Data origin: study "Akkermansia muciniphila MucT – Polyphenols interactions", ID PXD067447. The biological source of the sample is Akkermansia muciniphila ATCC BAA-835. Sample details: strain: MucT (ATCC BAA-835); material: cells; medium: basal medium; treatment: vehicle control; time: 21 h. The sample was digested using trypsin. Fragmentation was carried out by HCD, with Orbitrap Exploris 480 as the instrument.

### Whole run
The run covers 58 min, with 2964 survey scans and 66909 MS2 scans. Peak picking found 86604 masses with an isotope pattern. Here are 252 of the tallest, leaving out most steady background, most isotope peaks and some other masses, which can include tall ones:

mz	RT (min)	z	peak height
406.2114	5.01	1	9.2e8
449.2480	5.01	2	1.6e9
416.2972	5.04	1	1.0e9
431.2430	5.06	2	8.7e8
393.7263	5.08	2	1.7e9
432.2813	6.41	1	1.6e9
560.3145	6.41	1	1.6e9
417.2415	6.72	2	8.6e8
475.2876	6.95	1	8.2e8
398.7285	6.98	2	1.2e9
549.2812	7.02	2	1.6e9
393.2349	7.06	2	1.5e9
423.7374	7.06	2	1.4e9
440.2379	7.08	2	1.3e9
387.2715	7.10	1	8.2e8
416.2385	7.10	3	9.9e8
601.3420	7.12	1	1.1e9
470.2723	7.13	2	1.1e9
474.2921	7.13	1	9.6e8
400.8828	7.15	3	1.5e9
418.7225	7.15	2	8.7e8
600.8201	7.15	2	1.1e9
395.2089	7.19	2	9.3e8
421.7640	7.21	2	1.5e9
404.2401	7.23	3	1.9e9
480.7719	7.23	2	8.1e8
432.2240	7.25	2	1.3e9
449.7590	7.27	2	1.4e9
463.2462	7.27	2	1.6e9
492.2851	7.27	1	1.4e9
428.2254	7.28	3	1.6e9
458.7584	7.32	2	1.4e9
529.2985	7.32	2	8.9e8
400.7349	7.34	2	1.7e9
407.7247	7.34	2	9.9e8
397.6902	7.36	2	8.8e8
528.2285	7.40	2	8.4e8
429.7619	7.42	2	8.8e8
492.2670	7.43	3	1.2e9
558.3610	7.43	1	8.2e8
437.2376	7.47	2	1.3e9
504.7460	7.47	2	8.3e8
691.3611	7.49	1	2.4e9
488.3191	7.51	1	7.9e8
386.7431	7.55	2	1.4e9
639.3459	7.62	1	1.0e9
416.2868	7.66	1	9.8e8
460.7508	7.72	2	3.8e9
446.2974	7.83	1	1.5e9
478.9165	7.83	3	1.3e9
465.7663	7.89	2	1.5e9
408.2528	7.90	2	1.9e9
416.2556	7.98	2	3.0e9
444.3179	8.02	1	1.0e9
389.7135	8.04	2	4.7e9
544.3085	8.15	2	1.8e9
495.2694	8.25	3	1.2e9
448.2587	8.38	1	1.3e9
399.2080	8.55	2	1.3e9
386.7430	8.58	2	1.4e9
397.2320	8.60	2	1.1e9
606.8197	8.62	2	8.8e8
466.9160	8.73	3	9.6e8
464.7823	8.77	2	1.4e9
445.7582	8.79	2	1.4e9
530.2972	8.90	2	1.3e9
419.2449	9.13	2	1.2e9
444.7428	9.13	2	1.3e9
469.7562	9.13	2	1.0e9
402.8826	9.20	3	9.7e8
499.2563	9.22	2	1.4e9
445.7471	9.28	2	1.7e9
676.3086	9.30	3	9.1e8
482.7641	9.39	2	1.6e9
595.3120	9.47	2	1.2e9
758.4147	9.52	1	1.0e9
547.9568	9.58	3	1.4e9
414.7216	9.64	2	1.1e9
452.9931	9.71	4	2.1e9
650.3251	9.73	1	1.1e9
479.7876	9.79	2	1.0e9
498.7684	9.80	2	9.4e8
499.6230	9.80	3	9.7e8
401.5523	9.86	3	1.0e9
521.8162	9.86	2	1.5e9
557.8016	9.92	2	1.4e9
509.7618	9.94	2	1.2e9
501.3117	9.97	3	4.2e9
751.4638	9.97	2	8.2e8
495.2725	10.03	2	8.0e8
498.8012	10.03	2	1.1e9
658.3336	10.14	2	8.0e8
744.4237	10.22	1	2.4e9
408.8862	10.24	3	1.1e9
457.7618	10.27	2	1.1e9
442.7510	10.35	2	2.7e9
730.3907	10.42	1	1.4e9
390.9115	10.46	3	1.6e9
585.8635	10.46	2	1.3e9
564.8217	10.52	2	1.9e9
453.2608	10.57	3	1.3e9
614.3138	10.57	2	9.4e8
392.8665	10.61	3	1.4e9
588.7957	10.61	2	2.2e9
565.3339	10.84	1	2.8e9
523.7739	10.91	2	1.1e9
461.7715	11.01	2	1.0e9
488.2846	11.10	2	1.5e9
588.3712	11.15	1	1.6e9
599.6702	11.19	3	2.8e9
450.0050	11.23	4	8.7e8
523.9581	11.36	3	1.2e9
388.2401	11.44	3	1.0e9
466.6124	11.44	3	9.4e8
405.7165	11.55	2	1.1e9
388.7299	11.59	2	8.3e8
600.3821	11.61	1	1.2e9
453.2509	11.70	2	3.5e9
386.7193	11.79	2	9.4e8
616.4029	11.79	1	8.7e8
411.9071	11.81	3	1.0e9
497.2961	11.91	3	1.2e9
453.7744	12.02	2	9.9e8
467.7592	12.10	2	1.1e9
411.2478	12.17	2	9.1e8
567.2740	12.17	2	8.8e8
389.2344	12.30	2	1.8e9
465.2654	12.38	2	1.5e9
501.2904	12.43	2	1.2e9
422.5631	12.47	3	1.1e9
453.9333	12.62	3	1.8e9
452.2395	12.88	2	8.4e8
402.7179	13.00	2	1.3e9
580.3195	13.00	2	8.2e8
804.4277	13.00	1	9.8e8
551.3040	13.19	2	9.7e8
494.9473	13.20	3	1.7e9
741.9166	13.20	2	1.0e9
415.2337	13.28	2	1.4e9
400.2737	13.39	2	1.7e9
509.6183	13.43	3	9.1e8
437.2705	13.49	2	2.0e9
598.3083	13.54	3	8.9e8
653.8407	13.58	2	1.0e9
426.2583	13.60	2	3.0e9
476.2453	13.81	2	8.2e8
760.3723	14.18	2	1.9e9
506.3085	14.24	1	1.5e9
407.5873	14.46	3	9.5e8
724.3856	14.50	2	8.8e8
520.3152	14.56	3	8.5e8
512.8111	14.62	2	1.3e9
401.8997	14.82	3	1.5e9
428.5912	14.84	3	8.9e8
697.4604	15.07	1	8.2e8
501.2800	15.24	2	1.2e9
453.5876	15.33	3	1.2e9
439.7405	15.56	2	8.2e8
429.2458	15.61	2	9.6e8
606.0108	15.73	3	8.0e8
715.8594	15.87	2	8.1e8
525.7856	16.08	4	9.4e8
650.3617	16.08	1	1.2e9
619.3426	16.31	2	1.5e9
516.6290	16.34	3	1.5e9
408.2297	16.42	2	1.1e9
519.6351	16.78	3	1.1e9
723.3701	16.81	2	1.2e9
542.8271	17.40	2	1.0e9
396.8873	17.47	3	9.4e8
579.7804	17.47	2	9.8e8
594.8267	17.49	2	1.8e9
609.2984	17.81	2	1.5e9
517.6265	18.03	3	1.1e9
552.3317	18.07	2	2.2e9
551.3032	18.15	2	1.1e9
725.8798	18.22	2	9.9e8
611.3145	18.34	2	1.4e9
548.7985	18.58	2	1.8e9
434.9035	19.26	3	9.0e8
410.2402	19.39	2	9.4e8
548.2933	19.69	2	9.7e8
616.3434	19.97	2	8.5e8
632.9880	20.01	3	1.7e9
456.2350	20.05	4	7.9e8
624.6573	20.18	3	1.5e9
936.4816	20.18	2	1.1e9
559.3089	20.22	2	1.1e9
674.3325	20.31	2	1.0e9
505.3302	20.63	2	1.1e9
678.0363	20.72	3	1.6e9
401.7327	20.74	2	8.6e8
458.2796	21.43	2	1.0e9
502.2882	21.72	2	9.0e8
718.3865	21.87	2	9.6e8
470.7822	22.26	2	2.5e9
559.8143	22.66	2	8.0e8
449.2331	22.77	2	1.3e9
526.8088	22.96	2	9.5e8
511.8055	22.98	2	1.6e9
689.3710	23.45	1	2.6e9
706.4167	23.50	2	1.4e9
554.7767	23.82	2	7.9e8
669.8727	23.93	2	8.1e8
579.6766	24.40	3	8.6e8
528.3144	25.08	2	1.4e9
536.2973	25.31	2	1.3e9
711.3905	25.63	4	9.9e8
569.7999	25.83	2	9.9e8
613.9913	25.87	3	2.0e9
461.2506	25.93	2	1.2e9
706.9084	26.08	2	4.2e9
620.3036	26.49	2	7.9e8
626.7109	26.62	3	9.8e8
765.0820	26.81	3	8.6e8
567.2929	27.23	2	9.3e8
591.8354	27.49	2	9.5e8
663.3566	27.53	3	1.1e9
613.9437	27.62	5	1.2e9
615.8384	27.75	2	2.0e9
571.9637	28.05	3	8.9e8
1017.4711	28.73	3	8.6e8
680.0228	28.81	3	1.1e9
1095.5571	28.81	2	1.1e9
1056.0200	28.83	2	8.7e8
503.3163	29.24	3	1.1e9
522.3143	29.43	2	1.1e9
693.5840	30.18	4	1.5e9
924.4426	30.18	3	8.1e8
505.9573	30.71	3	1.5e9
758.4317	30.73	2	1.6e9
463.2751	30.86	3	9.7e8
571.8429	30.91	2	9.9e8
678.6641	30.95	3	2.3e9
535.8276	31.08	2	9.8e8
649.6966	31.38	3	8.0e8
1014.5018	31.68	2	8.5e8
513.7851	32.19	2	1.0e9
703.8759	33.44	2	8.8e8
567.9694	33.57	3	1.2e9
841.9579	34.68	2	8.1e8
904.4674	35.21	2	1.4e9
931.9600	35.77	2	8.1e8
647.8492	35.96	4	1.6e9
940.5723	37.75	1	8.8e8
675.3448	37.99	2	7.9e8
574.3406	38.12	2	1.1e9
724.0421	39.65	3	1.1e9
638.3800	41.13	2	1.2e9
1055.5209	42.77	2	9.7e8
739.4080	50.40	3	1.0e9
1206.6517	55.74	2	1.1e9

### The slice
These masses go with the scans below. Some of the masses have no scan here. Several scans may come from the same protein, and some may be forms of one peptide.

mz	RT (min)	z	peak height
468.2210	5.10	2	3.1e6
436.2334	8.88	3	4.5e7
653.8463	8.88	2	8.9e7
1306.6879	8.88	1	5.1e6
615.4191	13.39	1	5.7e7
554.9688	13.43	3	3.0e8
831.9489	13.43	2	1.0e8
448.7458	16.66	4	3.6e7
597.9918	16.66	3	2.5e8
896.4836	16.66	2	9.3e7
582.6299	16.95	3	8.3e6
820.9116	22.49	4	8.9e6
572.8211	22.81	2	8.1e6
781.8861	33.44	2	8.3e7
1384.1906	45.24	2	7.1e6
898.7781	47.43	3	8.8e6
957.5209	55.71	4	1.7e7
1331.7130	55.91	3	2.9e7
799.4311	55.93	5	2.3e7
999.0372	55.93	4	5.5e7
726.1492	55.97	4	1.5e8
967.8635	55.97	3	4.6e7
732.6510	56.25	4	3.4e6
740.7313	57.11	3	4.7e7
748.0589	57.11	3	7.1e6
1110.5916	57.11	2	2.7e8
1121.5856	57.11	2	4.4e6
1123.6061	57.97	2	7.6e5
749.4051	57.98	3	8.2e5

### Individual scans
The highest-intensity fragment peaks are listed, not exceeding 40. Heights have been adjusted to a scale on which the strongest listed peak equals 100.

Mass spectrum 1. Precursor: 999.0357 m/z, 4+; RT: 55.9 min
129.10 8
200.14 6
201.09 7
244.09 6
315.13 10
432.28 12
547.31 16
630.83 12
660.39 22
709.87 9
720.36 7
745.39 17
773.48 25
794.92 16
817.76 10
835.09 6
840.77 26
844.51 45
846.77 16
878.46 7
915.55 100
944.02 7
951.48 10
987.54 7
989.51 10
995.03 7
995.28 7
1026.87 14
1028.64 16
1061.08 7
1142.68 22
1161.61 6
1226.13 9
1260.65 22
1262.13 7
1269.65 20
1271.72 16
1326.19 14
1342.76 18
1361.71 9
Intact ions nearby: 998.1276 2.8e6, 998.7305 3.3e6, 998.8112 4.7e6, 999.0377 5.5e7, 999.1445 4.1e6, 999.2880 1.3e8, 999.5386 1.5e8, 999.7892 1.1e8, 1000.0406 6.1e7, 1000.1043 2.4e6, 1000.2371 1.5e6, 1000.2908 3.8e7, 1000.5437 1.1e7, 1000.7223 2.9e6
Proposed peptides:
  VDYKVDKNANISAAVGKLSFSNESIAENIAALIDSVVK (99%)
From: Large ribosomal subunit protein uL1 (rplA, B2UQY5)
Matched peaks:
129.10,y1-H2O
201.09,int. AE
244.09,int. NE
315.13,int. AEN
432.28,y4
547.31,y5
630.83,b11 2+
660.39,y6
709.87,b13 2+
720.36,b6
745.39,b14 2+
773.48,y7
794.92,b15 2+
817.76,b23 3+
844.51,y8
846.77,b24 3+
915.55,y9
944.02,b18 2+
987.54,b19 2+
1026.87,b29 3+
1028.64,y10
1142.68,y11
1161.61,b22 2+
1226.13,b23 2+
1269.65,b24 2+
1271.72,y12
1326.19,b25 2+
1342.76,y13
1361.71,b26 2+

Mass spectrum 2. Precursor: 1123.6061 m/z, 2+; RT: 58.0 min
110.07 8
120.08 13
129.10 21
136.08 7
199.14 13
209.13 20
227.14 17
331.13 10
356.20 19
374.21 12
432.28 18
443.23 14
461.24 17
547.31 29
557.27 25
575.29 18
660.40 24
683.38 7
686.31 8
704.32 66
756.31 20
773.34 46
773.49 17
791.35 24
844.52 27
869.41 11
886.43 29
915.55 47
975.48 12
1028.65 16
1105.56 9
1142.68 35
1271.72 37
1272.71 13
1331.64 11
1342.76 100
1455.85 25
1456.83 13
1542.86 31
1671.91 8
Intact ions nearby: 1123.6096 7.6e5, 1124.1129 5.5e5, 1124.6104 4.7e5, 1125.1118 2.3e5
Against scan 1, the neutral mass is about 1746.92 Da lighter. Recurring here: scan 1's y6, y7, y8, y9, y10, y11, y12 and y13.
Proposed peptides:
  [Delta:H(2)C(2)]-LSFSNESIAENIAALIDSVVK (90%)
From: Large ribosomal subunit protein uL1 (rplA, B2UQY5)
Matched peaks:
120.08,immonium F
129.10,y1-H2O
199.14,a2
209.13,b2-H2O
227.14,b2
331.13,int. SNE
356.20,b3-H2O
374.21,b3
432.28,y4
443.23,b4-H2O
461.24,b4
547.31,y5
557.27,b5-H2O
575.29,b5
660.40,y6
686.31,b6-H2O
704.32,b6
773.34,b7-H2O
773.49,y7
791.35,b7
844.52,y8
886.43,b8-H2O
915.55,y9
975.48,b9
1028.65,y10
1142.68,y11
1271.72,y12
1331.64,b12
1342.76,y13
1455.85,y14
1542.86,y15
1671.91,y16

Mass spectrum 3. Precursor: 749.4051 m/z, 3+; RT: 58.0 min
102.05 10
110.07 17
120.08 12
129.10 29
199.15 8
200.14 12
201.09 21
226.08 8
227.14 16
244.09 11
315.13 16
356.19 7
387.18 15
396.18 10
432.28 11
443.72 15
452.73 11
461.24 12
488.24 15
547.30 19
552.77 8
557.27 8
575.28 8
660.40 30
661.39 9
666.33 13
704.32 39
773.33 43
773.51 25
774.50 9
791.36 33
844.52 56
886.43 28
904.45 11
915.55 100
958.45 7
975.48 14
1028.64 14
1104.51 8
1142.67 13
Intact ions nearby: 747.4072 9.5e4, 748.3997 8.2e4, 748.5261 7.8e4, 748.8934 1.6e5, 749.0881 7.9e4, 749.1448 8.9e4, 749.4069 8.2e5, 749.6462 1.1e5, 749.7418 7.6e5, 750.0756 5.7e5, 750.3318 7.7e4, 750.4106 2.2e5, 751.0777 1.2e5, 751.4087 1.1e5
The same neutral mass as scan 2, at another charge and at about the same time. Shared peaks include scan 2's b9, y4, y5, y6, y8, y9, y10 and y11.
Proposed peptides:
  [Delta:H(2)C(2)]-LSFSNESIAENIAALIDSVVK (80%)
From: Large ribosomal subunit protein uL1 (rplA, B2UQY5), if the peptide is right
Matched peaks:
102.05,immonium E
120.08,immonium F
129.10,y1-H2O
199.15,a2
201.09,int. AE
226.08,int. NE-H2O
227.14,b2
244.09,int. NE
315.13,int. AEN
356.19,b3-H2O
432.28,y4
461.24,b4
547.30,y5
557.27,b5-H2O
575.28,b5
660.40,y6
704.32,b6
791.36,b7
844.52,y8
886.43,b8-H2O
904.45,b8
915.55,y9
958.45,b9-NH3
975.48,b9
1028.64,y10
1104.51,b10
1142.67,y11

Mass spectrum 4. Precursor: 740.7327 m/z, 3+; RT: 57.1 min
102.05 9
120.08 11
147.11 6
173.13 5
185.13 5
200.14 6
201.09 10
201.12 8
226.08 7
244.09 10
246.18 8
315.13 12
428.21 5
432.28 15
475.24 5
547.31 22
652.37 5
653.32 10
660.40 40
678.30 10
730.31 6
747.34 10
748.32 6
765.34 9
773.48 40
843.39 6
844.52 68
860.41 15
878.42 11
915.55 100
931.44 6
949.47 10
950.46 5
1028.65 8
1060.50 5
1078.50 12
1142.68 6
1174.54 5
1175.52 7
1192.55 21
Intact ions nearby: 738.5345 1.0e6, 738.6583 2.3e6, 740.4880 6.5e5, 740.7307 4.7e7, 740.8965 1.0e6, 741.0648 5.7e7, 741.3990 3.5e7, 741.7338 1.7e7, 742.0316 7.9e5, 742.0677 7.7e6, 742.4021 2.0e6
Against scan 2, the neutral mass is about 26.02 Da lighter. Recurring here: that scan's y4, y5, y6, y7, y8, y9, y10 and y11. Moved by the same mass: scan 2's b2 to 201.12, b6 to 678.30, b7 to 765.34, b9 to 949.47.
Proposed peptides:
  LSFSNESIAENIAALIDSVVK (99%)
From: Large ribosomal subunit protein uL1 (rplA, B2UQY5)
Matched peaks:
102.05,immonium E
120.08,immonium F
147.11,y1
173.13,y3 2+
185.13,int. IA
201.09,int. AE
201.12,b2
226.08,int. NE-H2O
244.09,int. NE
246.18,y2
315.13,int. AEN
428.21,int. IAEN
432.28,y4
547.31,y5
660.40,y6
678.30,b6
747.34,b7-H2O
748.32,b7-NH3
765.34,b7
773.48,y7
844.52,y8
860.41,b8-H2O
878.42,b8
915.55,y9
931.44,b9-H2O
949.47,b9
1028.65,y10
1060.50,b10-H2O
1078.50,b10
1142.68,y11
1174.54,b11-H2O
1175.52,b11-NH3
1192.55,b11

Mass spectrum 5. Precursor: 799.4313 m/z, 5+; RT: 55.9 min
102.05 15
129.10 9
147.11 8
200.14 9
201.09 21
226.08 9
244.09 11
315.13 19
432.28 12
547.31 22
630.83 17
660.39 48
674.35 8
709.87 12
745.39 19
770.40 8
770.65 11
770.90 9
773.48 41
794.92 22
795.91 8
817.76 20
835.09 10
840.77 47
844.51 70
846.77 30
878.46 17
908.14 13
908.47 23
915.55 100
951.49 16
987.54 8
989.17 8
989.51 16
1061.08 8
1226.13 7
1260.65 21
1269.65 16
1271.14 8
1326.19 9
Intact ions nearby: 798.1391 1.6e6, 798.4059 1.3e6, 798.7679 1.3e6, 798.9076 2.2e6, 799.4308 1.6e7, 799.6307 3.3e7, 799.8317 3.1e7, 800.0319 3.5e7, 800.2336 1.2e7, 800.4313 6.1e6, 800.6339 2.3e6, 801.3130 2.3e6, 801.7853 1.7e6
The same neutral mass as scan 1, in a different charge state and at about the same time. Shared peaks include scan 1's b24 3+, b25 2+, y4, y5, y6, y7, y8 and y9.
Proposed peptides:
  VDYKVDKNANISAAVGKLSFSNESIAENIAALIDSVVK (99%)
From: Large ribosomal subunit protein uL1 (rplA, B2UQY5)
Matched peaks:
102.05,immonium E
129.10,y1-H2O
147.11,y1
201.09,int. AE
226.08,int. NE-H2O
244.09,int. NE
315.13,int. AEN
432.28,y4
547.31,y5
630.83,b11 2+
660.39,y6
674.35,b12 2+
709.87,b13 2+
745.39,b14 2+
773.48,y7
794.92,b15 2+
817.76,b23 3+
844.51,y8
846.77,b24 3+
908.14,b26 3+
908.47,b26 3+ isotope
915.55,y9
987.54,b19 2+
989.17,b28 3+
989.51,b28 3+ isotope
1061.08,b20 2+
1226.13,b23 2+
1260.65,b11
1269.65,b24 2+
1326.19,b25 2+

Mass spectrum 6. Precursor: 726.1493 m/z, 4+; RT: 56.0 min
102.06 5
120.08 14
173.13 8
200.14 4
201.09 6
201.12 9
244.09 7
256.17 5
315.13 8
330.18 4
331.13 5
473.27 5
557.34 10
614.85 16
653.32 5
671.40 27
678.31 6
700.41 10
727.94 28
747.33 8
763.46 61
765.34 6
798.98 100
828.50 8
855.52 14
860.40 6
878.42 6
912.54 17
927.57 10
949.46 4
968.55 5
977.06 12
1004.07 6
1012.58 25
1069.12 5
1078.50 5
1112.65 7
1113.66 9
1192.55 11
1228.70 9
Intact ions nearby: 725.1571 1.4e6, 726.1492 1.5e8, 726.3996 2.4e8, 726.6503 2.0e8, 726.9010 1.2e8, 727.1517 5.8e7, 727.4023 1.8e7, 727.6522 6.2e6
Against scan 4, the neutral mass is about 681.39 Da heavier. Recurring here: that scan's b2, b6, b7, b8, b9, b10 and b11. Shifted by that mass: that scan's y1 to 828.50 (y8 here), y2 to 927.57 (y9 here), y5 to 1228.70 (y12 here).
Proposed peptides:
  LSFSNESIAENIAALIDSVVKARPASAK (99%)
From: Large ribosomal subunit protein uL1 (rplA, B2UQY5)
Matched peaks:
102.06,immonium E
120.08,immonium F
173.13,a2
200.14,y2-H2O
201.09,int. AE
201.12,b2
244.09,int. NE
256.17,int. IAA
315.13,int. AEN
330.18,b3-H2O
331.13,int. SNE
473.27,y5
557.34,y11 2+
614.85,y12 2+
671.40,y13 2+
678.31,b6
700.41,y7
727.94,y14 2+
747.33,b7-H2O
763.46,y15 2+
765.34,b7
798.98,y16 2+
828.50,y8
855.52,y17 2+
878.42,b8
912.54,y18 2+
927.57,y9
949.46,b9
968.55,y19-NH3 2+
977.06,y19 2+
1004.07,y20-NH3 2+
1012.58,y20 2+
1069.12,y21 2+
1078.50,b10
1112.65,y22 2+
1192.55,b11
1228.70,y12

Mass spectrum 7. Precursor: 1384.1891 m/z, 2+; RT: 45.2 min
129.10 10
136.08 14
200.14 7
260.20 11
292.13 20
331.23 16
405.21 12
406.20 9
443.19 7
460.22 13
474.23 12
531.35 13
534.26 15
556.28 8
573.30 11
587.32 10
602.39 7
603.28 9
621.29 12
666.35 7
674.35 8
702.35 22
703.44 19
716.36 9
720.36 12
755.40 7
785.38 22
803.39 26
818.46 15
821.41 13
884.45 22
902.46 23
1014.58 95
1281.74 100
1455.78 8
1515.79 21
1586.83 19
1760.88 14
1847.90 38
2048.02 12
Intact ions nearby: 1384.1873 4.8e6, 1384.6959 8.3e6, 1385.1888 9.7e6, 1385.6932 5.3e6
Proposed peptides:
  GAYIESVTVSC[Propionamide]AMCPGLPVDTASIAKL (75%)
From: Large ribosomal subunit protein uL1 (rplA, B2UQY5), if the peptide is right
Matched peaks:
136.08,immonium Y
200.14,int. AK
260.20,y2
292.13,b3
331.23,y3
405.21,b4
406.20,int. YIE
531.35,y5
534.26,b5
602.39,y6
603.28,b6-H2O
621.29,b6
702.35,b7-H2O
720.36,b7
803.39,b8-H2O
818.46,y8
821.41,b8
902.46,b9-H2O
1014.58,y10
1281.74,y13
1515.79,y15
1586.83,y16
1760.88,y17
1847.90,y18
2048.02,y20

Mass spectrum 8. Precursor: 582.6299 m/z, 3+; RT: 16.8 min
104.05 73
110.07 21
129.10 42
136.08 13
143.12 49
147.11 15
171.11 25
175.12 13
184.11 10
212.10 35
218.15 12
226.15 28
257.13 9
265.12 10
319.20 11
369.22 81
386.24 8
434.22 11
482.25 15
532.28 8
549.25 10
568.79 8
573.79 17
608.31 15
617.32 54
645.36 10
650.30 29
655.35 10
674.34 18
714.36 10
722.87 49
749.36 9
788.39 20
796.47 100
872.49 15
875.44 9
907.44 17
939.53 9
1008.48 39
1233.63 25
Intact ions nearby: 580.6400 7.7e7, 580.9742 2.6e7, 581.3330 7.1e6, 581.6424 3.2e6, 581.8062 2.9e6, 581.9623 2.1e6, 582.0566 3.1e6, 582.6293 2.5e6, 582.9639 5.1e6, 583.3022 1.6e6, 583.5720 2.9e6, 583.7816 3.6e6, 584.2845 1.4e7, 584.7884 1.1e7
Proposed peptides:
  GLMPNPKTGTVTDDTAK (99%)
From: Large ribosomal subunit protein uL1 (rplA, B2UQY5)
Matched peaks:
104.05,immonium M
129.10,y1-H2O
143.12,a2
147.11,y1
171.11,b2
184.11,int. PN-CO
212.10,int. PN
218.15,y2
226.15,int. PK
319.20,y3
434.22,y4
482.25,y14 3+
549.25,y5
568.79,y11 2+
608.31,y12-H2O 2+
617.32,y12 2+
650.30,y6
674.34,y13 2+
722.87,y14 2+
749.36,y7
788.39,y15 2+
907.44,y9
1008.48,y10
1233.63,y12

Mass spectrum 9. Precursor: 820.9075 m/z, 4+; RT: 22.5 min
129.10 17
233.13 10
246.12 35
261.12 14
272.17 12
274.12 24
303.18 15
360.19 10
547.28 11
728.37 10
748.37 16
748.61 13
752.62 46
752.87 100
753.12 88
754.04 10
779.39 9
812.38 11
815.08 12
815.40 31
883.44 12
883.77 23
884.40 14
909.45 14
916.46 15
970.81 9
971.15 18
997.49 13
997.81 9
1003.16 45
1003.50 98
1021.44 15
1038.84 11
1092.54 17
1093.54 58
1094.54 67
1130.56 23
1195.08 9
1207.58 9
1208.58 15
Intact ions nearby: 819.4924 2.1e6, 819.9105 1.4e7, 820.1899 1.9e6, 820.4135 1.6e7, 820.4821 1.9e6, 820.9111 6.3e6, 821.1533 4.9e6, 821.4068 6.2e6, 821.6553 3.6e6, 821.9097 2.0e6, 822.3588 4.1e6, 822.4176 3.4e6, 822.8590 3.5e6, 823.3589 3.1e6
Proposed peptides: unassigned

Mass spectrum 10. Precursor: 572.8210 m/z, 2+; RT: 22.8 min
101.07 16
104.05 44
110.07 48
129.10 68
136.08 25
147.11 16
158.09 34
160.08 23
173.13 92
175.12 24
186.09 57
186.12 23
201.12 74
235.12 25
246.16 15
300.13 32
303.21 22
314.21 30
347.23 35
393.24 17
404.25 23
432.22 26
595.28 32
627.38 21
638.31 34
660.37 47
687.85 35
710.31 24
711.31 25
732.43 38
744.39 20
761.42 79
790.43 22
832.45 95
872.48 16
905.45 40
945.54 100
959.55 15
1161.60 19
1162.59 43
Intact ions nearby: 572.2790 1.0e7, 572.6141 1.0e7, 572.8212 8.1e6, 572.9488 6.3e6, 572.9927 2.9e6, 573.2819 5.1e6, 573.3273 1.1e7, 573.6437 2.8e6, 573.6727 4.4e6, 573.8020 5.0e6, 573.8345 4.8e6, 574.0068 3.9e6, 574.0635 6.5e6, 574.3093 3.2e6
Proposed peptides:
  NANISAAVGKLS (90%)
From: Large ribosomal subunit protein uL1 (rplA, B2UQY5)
Matched peaks:
158.09,a2
186.09,b2
201.12,y2-H2O
300.13,b3
347.23,y3
404.25,y4
627.38,y7-H2O
732.43,y8
959.55,y10

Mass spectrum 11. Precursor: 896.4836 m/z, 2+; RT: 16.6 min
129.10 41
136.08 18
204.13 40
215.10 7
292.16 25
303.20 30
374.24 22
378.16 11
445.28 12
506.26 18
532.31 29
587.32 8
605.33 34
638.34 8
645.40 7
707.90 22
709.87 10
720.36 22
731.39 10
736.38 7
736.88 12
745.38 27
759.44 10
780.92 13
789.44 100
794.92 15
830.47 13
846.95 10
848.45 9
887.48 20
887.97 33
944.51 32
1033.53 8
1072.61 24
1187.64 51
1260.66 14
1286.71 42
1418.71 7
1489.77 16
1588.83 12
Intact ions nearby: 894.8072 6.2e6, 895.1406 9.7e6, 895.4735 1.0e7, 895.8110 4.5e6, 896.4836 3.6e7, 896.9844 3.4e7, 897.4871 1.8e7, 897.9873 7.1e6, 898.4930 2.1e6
Relative to scan 1, the neutral mass is about 2201.16 Da lighter. Recurring here: that scan's b6, b13 2+, b14 2+ and b15 2+.
Proposed peptides:
  VDYKVDKNANISAAVGK (99%)
From: Large ribosomal subunit protein uL1 (rplA, B2UQY5)
Matched peaks:
129.10,y1-H2O
136.08,immonium Y
204.13,y2
215.10,b2
292.16,int. YK
303.20,y3
374.24,y4
378.16,b3
445.28,y5
506.26,b4
532.31,y6
587.32,b5-H2O
605.33,b5
707.90,y14 2+
709.87,b13 2+
720.36,b6
736.38,b14-H2O 2+
736.88,b14-NH3 2+
745.38,b14 2+
759.44,y8
780.92,y15-NH3 2+
789.44,y15 2+
794.92,b15 2+
830.47,y9
846.95,y16 2+
848.45,b7
887.48,p-H2O 2+
887.97,p-NH3 2+
944.51,y10
1033.53,b9
1072.61,y11
1187.64,y12
1260.66,b11
1286.71,y13
1489.77,b14
1588.83,b15

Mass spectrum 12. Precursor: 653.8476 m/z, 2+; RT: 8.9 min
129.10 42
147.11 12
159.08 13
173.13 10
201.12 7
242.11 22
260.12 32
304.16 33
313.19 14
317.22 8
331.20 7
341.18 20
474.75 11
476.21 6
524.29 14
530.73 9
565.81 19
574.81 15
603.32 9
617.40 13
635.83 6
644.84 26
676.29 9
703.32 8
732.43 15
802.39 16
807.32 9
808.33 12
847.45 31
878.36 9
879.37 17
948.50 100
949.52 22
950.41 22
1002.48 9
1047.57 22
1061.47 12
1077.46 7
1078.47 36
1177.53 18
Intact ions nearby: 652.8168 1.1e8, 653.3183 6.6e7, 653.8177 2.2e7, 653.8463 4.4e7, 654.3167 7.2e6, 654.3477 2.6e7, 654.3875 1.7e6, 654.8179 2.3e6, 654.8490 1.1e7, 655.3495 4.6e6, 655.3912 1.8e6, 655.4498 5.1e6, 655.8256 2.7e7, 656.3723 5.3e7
Proposed peptides:
  TGTVTDDTAKAVK (99%)
From: Large ribosomal subunit protein uL1 (rplA, B2UQY5)
Matched peaks:
129.10,y1-H2O
147.11,y1
159.08,b2
173.13,int. TV-CO
201.12,int. TV
242.11,b3-H2O
260.12,b3
317.22,y3
341.18,b4-H2O
474.75,y9 2+
524.29,y10 2+
565.81,y11-H2O 2+
574.81,y11 2+
603.32,y12 2+
617.40,y6
644.84,p-H2O 2+
732.43,y7
847.45,y8
948.50,y9
1047.57,y10

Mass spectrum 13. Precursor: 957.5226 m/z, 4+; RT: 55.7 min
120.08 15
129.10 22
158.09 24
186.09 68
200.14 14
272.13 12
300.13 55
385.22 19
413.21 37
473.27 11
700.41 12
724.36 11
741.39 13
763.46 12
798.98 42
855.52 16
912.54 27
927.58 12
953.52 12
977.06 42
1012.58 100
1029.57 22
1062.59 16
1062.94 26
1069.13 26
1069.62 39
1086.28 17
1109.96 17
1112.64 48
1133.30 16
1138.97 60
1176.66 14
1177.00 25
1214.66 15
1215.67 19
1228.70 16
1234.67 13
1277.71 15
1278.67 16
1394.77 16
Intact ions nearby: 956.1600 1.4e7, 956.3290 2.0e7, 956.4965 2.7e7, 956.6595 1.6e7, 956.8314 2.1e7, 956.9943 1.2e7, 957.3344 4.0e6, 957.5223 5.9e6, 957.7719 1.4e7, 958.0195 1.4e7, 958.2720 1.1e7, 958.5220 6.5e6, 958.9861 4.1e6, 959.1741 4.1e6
Compared with scan 6, this peptide measures about 925.49 Da heavier. The peaks in common include scan 6's y15 2+, y16 2+, y17 2+, y18 2+, y19 2+, y20 2+, y21 2+ and y22 2+.
Proposed peptides:
  NANISAAVGKLSFSNESIAENIAALIDSVVKARPASAK (98%)
From: Large ribosomal subunit protein uL1 (rplA, B2UQY5)
Matched peaks:
120.08,immonium F
129.10,y1-H2O
158.09,a2
186.09,b2
200.14,y2-H2O
272.13,a3
300.13,b3
385.22,a4
413.21,b4
473.27,y5
700.41,y7
724.36,b8-NH3
741.39,b8
763.46,y15 2+
798.98,y16 2+
855.52,y17 2+
912.54,y18 2+
927.58,y9
977.06,y19 2+
1012.58,y20 2+
1029.57,y30 3+
1062.59,y31 3+
1069.13,y21 2+
1086.28,y32 3+
1109.96,y33 3+
1112.64,y22 2+
1138.97,y34 3+
1176.66,y35 3+
1214.66,y36 3+
1228.70,y12
1277.71,y25 2+
1394.77,y27 2+

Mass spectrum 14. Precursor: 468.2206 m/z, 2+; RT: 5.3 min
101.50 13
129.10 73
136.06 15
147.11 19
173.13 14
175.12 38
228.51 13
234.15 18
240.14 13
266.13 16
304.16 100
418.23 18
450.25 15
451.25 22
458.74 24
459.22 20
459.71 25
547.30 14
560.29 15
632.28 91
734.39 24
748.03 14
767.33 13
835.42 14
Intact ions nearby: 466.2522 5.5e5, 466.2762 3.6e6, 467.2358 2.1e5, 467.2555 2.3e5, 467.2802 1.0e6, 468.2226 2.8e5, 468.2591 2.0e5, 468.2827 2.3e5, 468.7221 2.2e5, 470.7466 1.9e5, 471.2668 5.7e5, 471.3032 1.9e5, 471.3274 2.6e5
Proposed peptides: no peptide assigned

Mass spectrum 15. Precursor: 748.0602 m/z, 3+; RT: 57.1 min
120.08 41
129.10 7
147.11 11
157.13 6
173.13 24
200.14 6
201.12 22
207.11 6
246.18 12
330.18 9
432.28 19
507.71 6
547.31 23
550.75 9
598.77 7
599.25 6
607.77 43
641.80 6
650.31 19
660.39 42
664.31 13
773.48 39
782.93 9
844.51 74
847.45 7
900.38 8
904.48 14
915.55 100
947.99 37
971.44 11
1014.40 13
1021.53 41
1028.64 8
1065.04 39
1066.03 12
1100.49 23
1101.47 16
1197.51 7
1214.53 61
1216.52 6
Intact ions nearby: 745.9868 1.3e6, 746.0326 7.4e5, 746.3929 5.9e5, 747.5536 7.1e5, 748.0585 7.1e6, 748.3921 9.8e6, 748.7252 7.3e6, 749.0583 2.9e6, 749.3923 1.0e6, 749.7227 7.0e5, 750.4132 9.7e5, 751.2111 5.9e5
Compared with scan 4, this peptide measures about 21.98 Da heavier. Recurring here: scan 4's y3 2+, y4, y5, y6, y7, y8, y9 and y10. Moved by the same mass: that scan's b10 to 1100.49, b11 to 1214.53.
Proposed peptides:
  LSFSNESIAENIAALIDSVVK + a sodium ion in place of a proton (+21.982 Da) (site open) (90%)
From: Large ribosomal subunit protein uL1 (rplA, B2UQY5)
Matched peaks:
120.08,immonium F
129.10,y1-H2O
147.11,y1
173.13,y3 2+
201.12,b2
246.18,y2
330.18,b3-H2O
432.28,y4
547.31,y5
660.39,y6
773.48,y7
782.93,y15 2+
844.51,y8
847.45,y16 2+
904.48,y17 2+
915.55,y9
947.99,y18 2+
1021.53,y19 2+
1028.64,y10
1065.04,y20 2+
1100.49,b10
1197.51,b11-NH3
1214.53,b11

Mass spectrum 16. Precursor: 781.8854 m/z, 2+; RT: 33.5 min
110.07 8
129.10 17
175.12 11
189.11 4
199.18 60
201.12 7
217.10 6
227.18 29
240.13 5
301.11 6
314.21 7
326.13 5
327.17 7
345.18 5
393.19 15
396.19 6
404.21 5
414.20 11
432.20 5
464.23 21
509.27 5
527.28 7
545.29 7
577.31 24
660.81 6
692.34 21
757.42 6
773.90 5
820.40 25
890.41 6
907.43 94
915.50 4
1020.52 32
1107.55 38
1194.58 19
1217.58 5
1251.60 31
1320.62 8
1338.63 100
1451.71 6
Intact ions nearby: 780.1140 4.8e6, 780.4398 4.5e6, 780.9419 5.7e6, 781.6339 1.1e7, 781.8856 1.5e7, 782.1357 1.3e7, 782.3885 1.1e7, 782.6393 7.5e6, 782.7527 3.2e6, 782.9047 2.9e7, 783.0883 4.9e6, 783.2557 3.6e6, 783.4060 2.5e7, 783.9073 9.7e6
Proposed peptides:
  KEDMAEETARLNR (60%)
From: Vault protein inter-alpha-trypsin (AMLFYP55_01307, A0A6N2V449), if the peptide is right
Matched peaks:
175.12,y1
240.13,b2-H2O
345.18,a3

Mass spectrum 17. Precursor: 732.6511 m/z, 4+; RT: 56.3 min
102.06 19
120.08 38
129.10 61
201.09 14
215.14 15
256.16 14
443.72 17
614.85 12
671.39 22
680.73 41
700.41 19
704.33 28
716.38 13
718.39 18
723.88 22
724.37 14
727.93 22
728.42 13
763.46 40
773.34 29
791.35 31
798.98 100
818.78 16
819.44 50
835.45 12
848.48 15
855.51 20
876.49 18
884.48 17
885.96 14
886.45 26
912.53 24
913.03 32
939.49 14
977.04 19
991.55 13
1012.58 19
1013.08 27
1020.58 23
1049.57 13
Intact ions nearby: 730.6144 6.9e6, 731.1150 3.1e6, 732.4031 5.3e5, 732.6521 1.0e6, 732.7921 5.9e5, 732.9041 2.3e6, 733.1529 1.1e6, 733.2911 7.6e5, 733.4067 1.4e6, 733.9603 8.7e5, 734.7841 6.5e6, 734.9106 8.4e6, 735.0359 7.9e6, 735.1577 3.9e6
Proposed peptides:
  [Delta:H(2)C(2)]-LSFSNESIAENIAALIDSVVKARPASAK (35%)
From: Large ribosomal subunit protein uL1 (rplA, B2UQY5), if the peptide is right
Matched peaks:
102.06,immonium E
120.08,immonium F
129.10,y1-H2O
201.09,int. AE
256.16,int. IAA
614.85,y12 2+
671.39,y13 2+
700.41,y7
704.33,b6
727.93,y14 2+
763.46,y15 2+
773.34,b7-H2O
791.35,b7
798.98,y16 2+
855.51,y17 2+
886.45,b8-H2O
912.53,y18 2+
913.03,y18 2+ isotope
977.04,y19 2+
1012.58,y20 2+
1013.08,y20 2+ isotope

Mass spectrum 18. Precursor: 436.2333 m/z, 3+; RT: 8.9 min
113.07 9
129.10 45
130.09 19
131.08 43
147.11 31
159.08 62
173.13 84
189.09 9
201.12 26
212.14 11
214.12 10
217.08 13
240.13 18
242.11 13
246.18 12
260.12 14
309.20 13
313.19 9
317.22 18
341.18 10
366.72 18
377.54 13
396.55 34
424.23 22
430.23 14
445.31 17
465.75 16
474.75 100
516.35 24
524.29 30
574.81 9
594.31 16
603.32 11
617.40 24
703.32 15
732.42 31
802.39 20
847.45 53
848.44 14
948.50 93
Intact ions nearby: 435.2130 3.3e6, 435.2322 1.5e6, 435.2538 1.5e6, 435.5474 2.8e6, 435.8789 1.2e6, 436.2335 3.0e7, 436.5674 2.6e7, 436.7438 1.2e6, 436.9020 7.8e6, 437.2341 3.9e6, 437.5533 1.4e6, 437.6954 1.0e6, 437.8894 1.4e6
Same neutral mass as scan 12, in a different charge state and at about the same time. Shared peaks include that scan's y6, y7, y8, y9, y9 2+, y10 2+, y11 2+ and y12 2+.
Proposed peptides:
  TGTVTDDTAKAVK (99%)
From: Large ribosomal subunit protein uL1 (rplA, B2UQY5)
Matched peaks:
129.10,y1-H2O
130.09,y1-NH3
131.08,a2
147.11,y1
159.08,b2
173.13,int. TV-CO
189.09,int. TD-CO
201.12,int. TV
217.08,int. TD
242.11,b3-H2O
246.18,y2
260.12,b3
309.20,y6 2+
317.22,y3
341.18,b4-H2O
366.72,y7 2+
424.23,y8 2+
430.23,p-H2O 3+
445.31,y4
465.75,y9-H2O 2+
474.75,y9 2+
516.35,y5
524.29,y10 2+
574.81,y11 2+
594.31,y12-H2O 2+
603.32,y12 2+
617.40,y6
732.42,y7
847.45,y8
948.50,y9

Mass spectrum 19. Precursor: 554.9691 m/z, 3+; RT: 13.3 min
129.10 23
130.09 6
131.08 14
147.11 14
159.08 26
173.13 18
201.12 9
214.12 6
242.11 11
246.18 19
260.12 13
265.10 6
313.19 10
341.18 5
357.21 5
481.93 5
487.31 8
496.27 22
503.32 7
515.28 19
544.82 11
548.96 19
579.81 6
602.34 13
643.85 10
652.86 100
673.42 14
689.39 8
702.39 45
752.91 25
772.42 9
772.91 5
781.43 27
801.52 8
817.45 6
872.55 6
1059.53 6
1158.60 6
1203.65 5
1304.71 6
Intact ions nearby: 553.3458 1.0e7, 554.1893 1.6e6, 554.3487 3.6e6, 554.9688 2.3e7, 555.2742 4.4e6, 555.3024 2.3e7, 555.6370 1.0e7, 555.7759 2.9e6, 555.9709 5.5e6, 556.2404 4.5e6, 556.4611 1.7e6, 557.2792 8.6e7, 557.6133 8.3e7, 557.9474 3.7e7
Relative to scan 12, the neutral mass is about 356.20 Da heavier. Recurring here: scan 12's b2, b3 and y1. Shifted by that mass, divided by the ion's charge: that scan's y3 to 673.42 (y6 here), y8 to 1203.65 (y11 here), y9 to 1304.71 (y12 here), y9 2+ to 652.86 (y12 2+ here), y10 2+ to 702.39 (y13 2+ here).
Proposed peptides:
  TGTVTDDTAKAVKEVK (99%)
From: Large ribosomal subunit protein uL1 (rplA, B2UQY5)
Matched peaks:
129.10,y1-H2O
130.09,y1-NH3
131.08,a2
147.11,y1
159.08,b2
173.13,int. TV-CO
201.12,int. TV
242.11,b3-H2O
246.18,y2
260.12,b3
341.18,b4-H2O
357.21,y3-H2O
487.31,y9 2+
503.32,y4
544.82,y10 2+
548.96,p-H2O 3+
602.34,y11 2+
643.85,y12-H2O 2+
652.86,y12 2+
673.42,y6
702.39,y13 2+
752.91,y14 2+
772.42,y15-H2O 2+
772.91,y15-NH3 2+
781.43,y15 2+
801.52,y7
872.55,y8
1203.65,y11
1304.71,y12

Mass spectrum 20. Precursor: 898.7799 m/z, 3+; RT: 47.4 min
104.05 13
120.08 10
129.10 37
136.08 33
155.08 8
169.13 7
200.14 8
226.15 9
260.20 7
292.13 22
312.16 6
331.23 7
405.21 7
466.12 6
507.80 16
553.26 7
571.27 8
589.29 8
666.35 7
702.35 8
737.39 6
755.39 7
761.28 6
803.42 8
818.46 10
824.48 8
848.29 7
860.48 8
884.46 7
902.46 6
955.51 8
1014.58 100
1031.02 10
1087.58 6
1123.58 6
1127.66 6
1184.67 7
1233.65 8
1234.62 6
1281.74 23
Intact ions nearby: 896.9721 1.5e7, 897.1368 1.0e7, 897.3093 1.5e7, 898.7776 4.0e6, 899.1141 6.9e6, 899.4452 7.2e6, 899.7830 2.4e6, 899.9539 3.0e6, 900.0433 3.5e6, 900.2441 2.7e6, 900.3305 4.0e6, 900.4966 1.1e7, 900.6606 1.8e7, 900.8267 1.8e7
Proposed peptides:
  GAYIESVT[Dehydrated]VSCAM[Oxidation]CPGLPVDTASIAKL (15%)
  GAYIES[Dehydrated]VTVSCAM[Oxidation]CPGLPVDTASIAKL (10%)
  GAYIE[Dehydrated]SVTVSCAM[Oxidation]CPGLPVDTASIAKL (10%)
Too few site-determining ions to place the modification firmly.
From: Large ribosomal subunit protein uL1 (rplA, B2UQY5), if the peptide is right
Matched peaks for the leading candidate:
104.05,immonium M
136.08,immonium Y
155.08,int. PG
200.14,int. AK
260.20,y2
292.13,b3
312.16,int. PVD
331.23,y3
405.21,b4
507.80,y10 2+
571.27,int. PVDTAS
702.35,b7-H2O
818.46,y8
884.46,b9-H2O
902.46,b9
1014.58,y10
1127.66,y11
1281.74,y13

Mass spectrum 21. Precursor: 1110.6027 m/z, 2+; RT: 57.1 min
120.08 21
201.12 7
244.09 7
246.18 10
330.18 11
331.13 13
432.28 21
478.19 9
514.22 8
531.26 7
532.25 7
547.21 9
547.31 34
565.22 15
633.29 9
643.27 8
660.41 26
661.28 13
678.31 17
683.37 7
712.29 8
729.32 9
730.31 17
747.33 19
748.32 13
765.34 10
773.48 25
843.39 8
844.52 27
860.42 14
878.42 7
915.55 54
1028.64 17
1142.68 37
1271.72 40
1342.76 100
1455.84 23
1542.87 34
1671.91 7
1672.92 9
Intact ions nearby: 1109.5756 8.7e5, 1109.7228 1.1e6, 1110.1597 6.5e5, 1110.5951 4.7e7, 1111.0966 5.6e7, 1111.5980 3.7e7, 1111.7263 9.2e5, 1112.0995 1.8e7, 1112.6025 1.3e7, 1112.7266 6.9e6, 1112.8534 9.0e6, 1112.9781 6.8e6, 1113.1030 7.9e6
Same neutral mass as scan 4, in a different charge state and at about the same time. Recurring here: that scan's y2, y4, y5, y7, y8, y9, y10 and y11.
Proposed peptides:
  LSFSNESIAENIAALIDSVVK (90%)
From: Large ribosomal subunit protein uL1 (rplA, B2UQY5)
Matched peaks:
120.08,immonium F
201.12,b2
244.09,int. NE
246.18,y2
330.18,b3-H2O
331.13,int. SNE
432.28,y4
478.19,int. FSNE
531.26,b5-H2O
532.25,b5-NH3
547.31,y5
661.28,b6-NH3
678.31,b6
747.33,b7-H2O
748.32,b7-NH3
765.34,b7
773.48,y7
844.52,y8
860.42,b8-H2O
878.42,b8
915.55,y9
1028.64,y10
1142.68,y11
1271.72,y12
1342.76,y13
1455.84,y14
1542.87,y15
1671.91,y16
1672.92,y16 isotope

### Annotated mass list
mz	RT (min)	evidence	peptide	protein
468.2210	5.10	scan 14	unlabelled	-
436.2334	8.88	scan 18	TGTVTDDTAKAVK	rplA
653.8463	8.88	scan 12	TGTVTDDTAKAVK	rplA
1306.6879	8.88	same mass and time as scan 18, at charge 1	TGTVTDDTAKAVK	rplA
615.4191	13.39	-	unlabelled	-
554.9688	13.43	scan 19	TGTVTDDTAKAVKEVK	rplA
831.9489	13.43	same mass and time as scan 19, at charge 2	TGTVTDDTAKAVKEVK	rplA
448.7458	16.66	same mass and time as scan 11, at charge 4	VDYKVDKNANISAAVGK	rplA
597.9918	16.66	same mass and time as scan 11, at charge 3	VDYKVDKNANISAAVGK	rplA
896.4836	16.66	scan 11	VDYKVDKNANISAAVGK	rplA
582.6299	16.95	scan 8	GLMPNPKTGTVTDDTAK	rplA
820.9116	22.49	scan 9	unlabelled	-
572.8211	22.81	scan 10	NANISAAVGKLS	rplA
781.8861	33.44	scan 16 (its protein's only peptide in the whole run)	KEDMAEETARLNR (uncertain)	Vault protein inter-alpha-trypsin (A0A6N2V449), if the peptide is right (rests on one peptide)
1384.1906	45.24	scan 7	GAYIESVTVSC[Propionamide]AMCPGLPVDTASIAKL (uncertain)	rplA, if the peptide is right
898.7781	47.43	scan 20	GAYIESVT[Dehydrated]VSCAM[Oxidation]CPGLPVDTASIAKL (only a guess)	rplA, if the peptide is right
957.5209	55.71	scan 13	NANISAAVGKLSFSNESIAENIAALIDSVVKARPASAK	rplA
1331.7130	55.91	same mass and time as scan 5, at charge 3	VDYKVDKNANISAAVGKLSFSNESIAENIAALIDSVVK	rplA
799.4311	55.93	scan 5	VDYKVDKNANISAAVGKLSFSNESIAENIAALIDSVVK	rplA
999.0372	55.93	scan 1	VDYKVDKNANISAAVGKLSFSNESIAENIAALIDSVVK	rplA
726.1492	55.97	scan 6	LSFSNESIAENIAALIDSVVKARPASAK	rplA
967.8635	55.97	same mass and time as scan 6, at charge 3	LSFSNESIAENIAALIDSVVKARPASAK	rplA
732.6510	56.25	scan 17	[Delta:H(2)C(2)]-LSFSNESIAENIAALIDSVVKARPASAK (only a guess)	rplA, if the peptide is right
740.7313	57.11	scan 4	LSFSNESIAENIAALIDSVVK	rplA
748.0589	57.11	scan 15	LSFSNESIAENIAALIDSVVK, carrying a sodium ion in place of a proton (+21.982 Da) at an undetermined site	rplA
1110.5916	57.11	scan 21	LSFSNESIAENIAALIDSVVK	rplA
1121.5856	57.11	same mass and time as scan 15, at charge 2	LSFSNESIAENIAALIDSVVK with a sodium ion in place of a proton (+21.982 Da) (unlocalised)	rplA
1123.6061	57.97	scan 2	[Delta:H(2)C(2)]-LSFSNESIAENIAALIDSVVK	rplA
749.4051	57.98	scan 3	[Delta:H(2)C(2)]-LSFSNESIAENIAALIDSVVK (uncertain)	rplA, if the peptide is right

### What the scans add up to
- Scans 1, 2, 4, 5, 6, 8, 10, 11, 12, 13, 15, 18, 19 and 21: 9 peptides of Large ribosomal subunit protein uL1 (rplA, B2UQY5). These scans cover residues 136-158 and 162-206 of its 233 residues. Scans 3, 7, 17 and 20 may belong here too.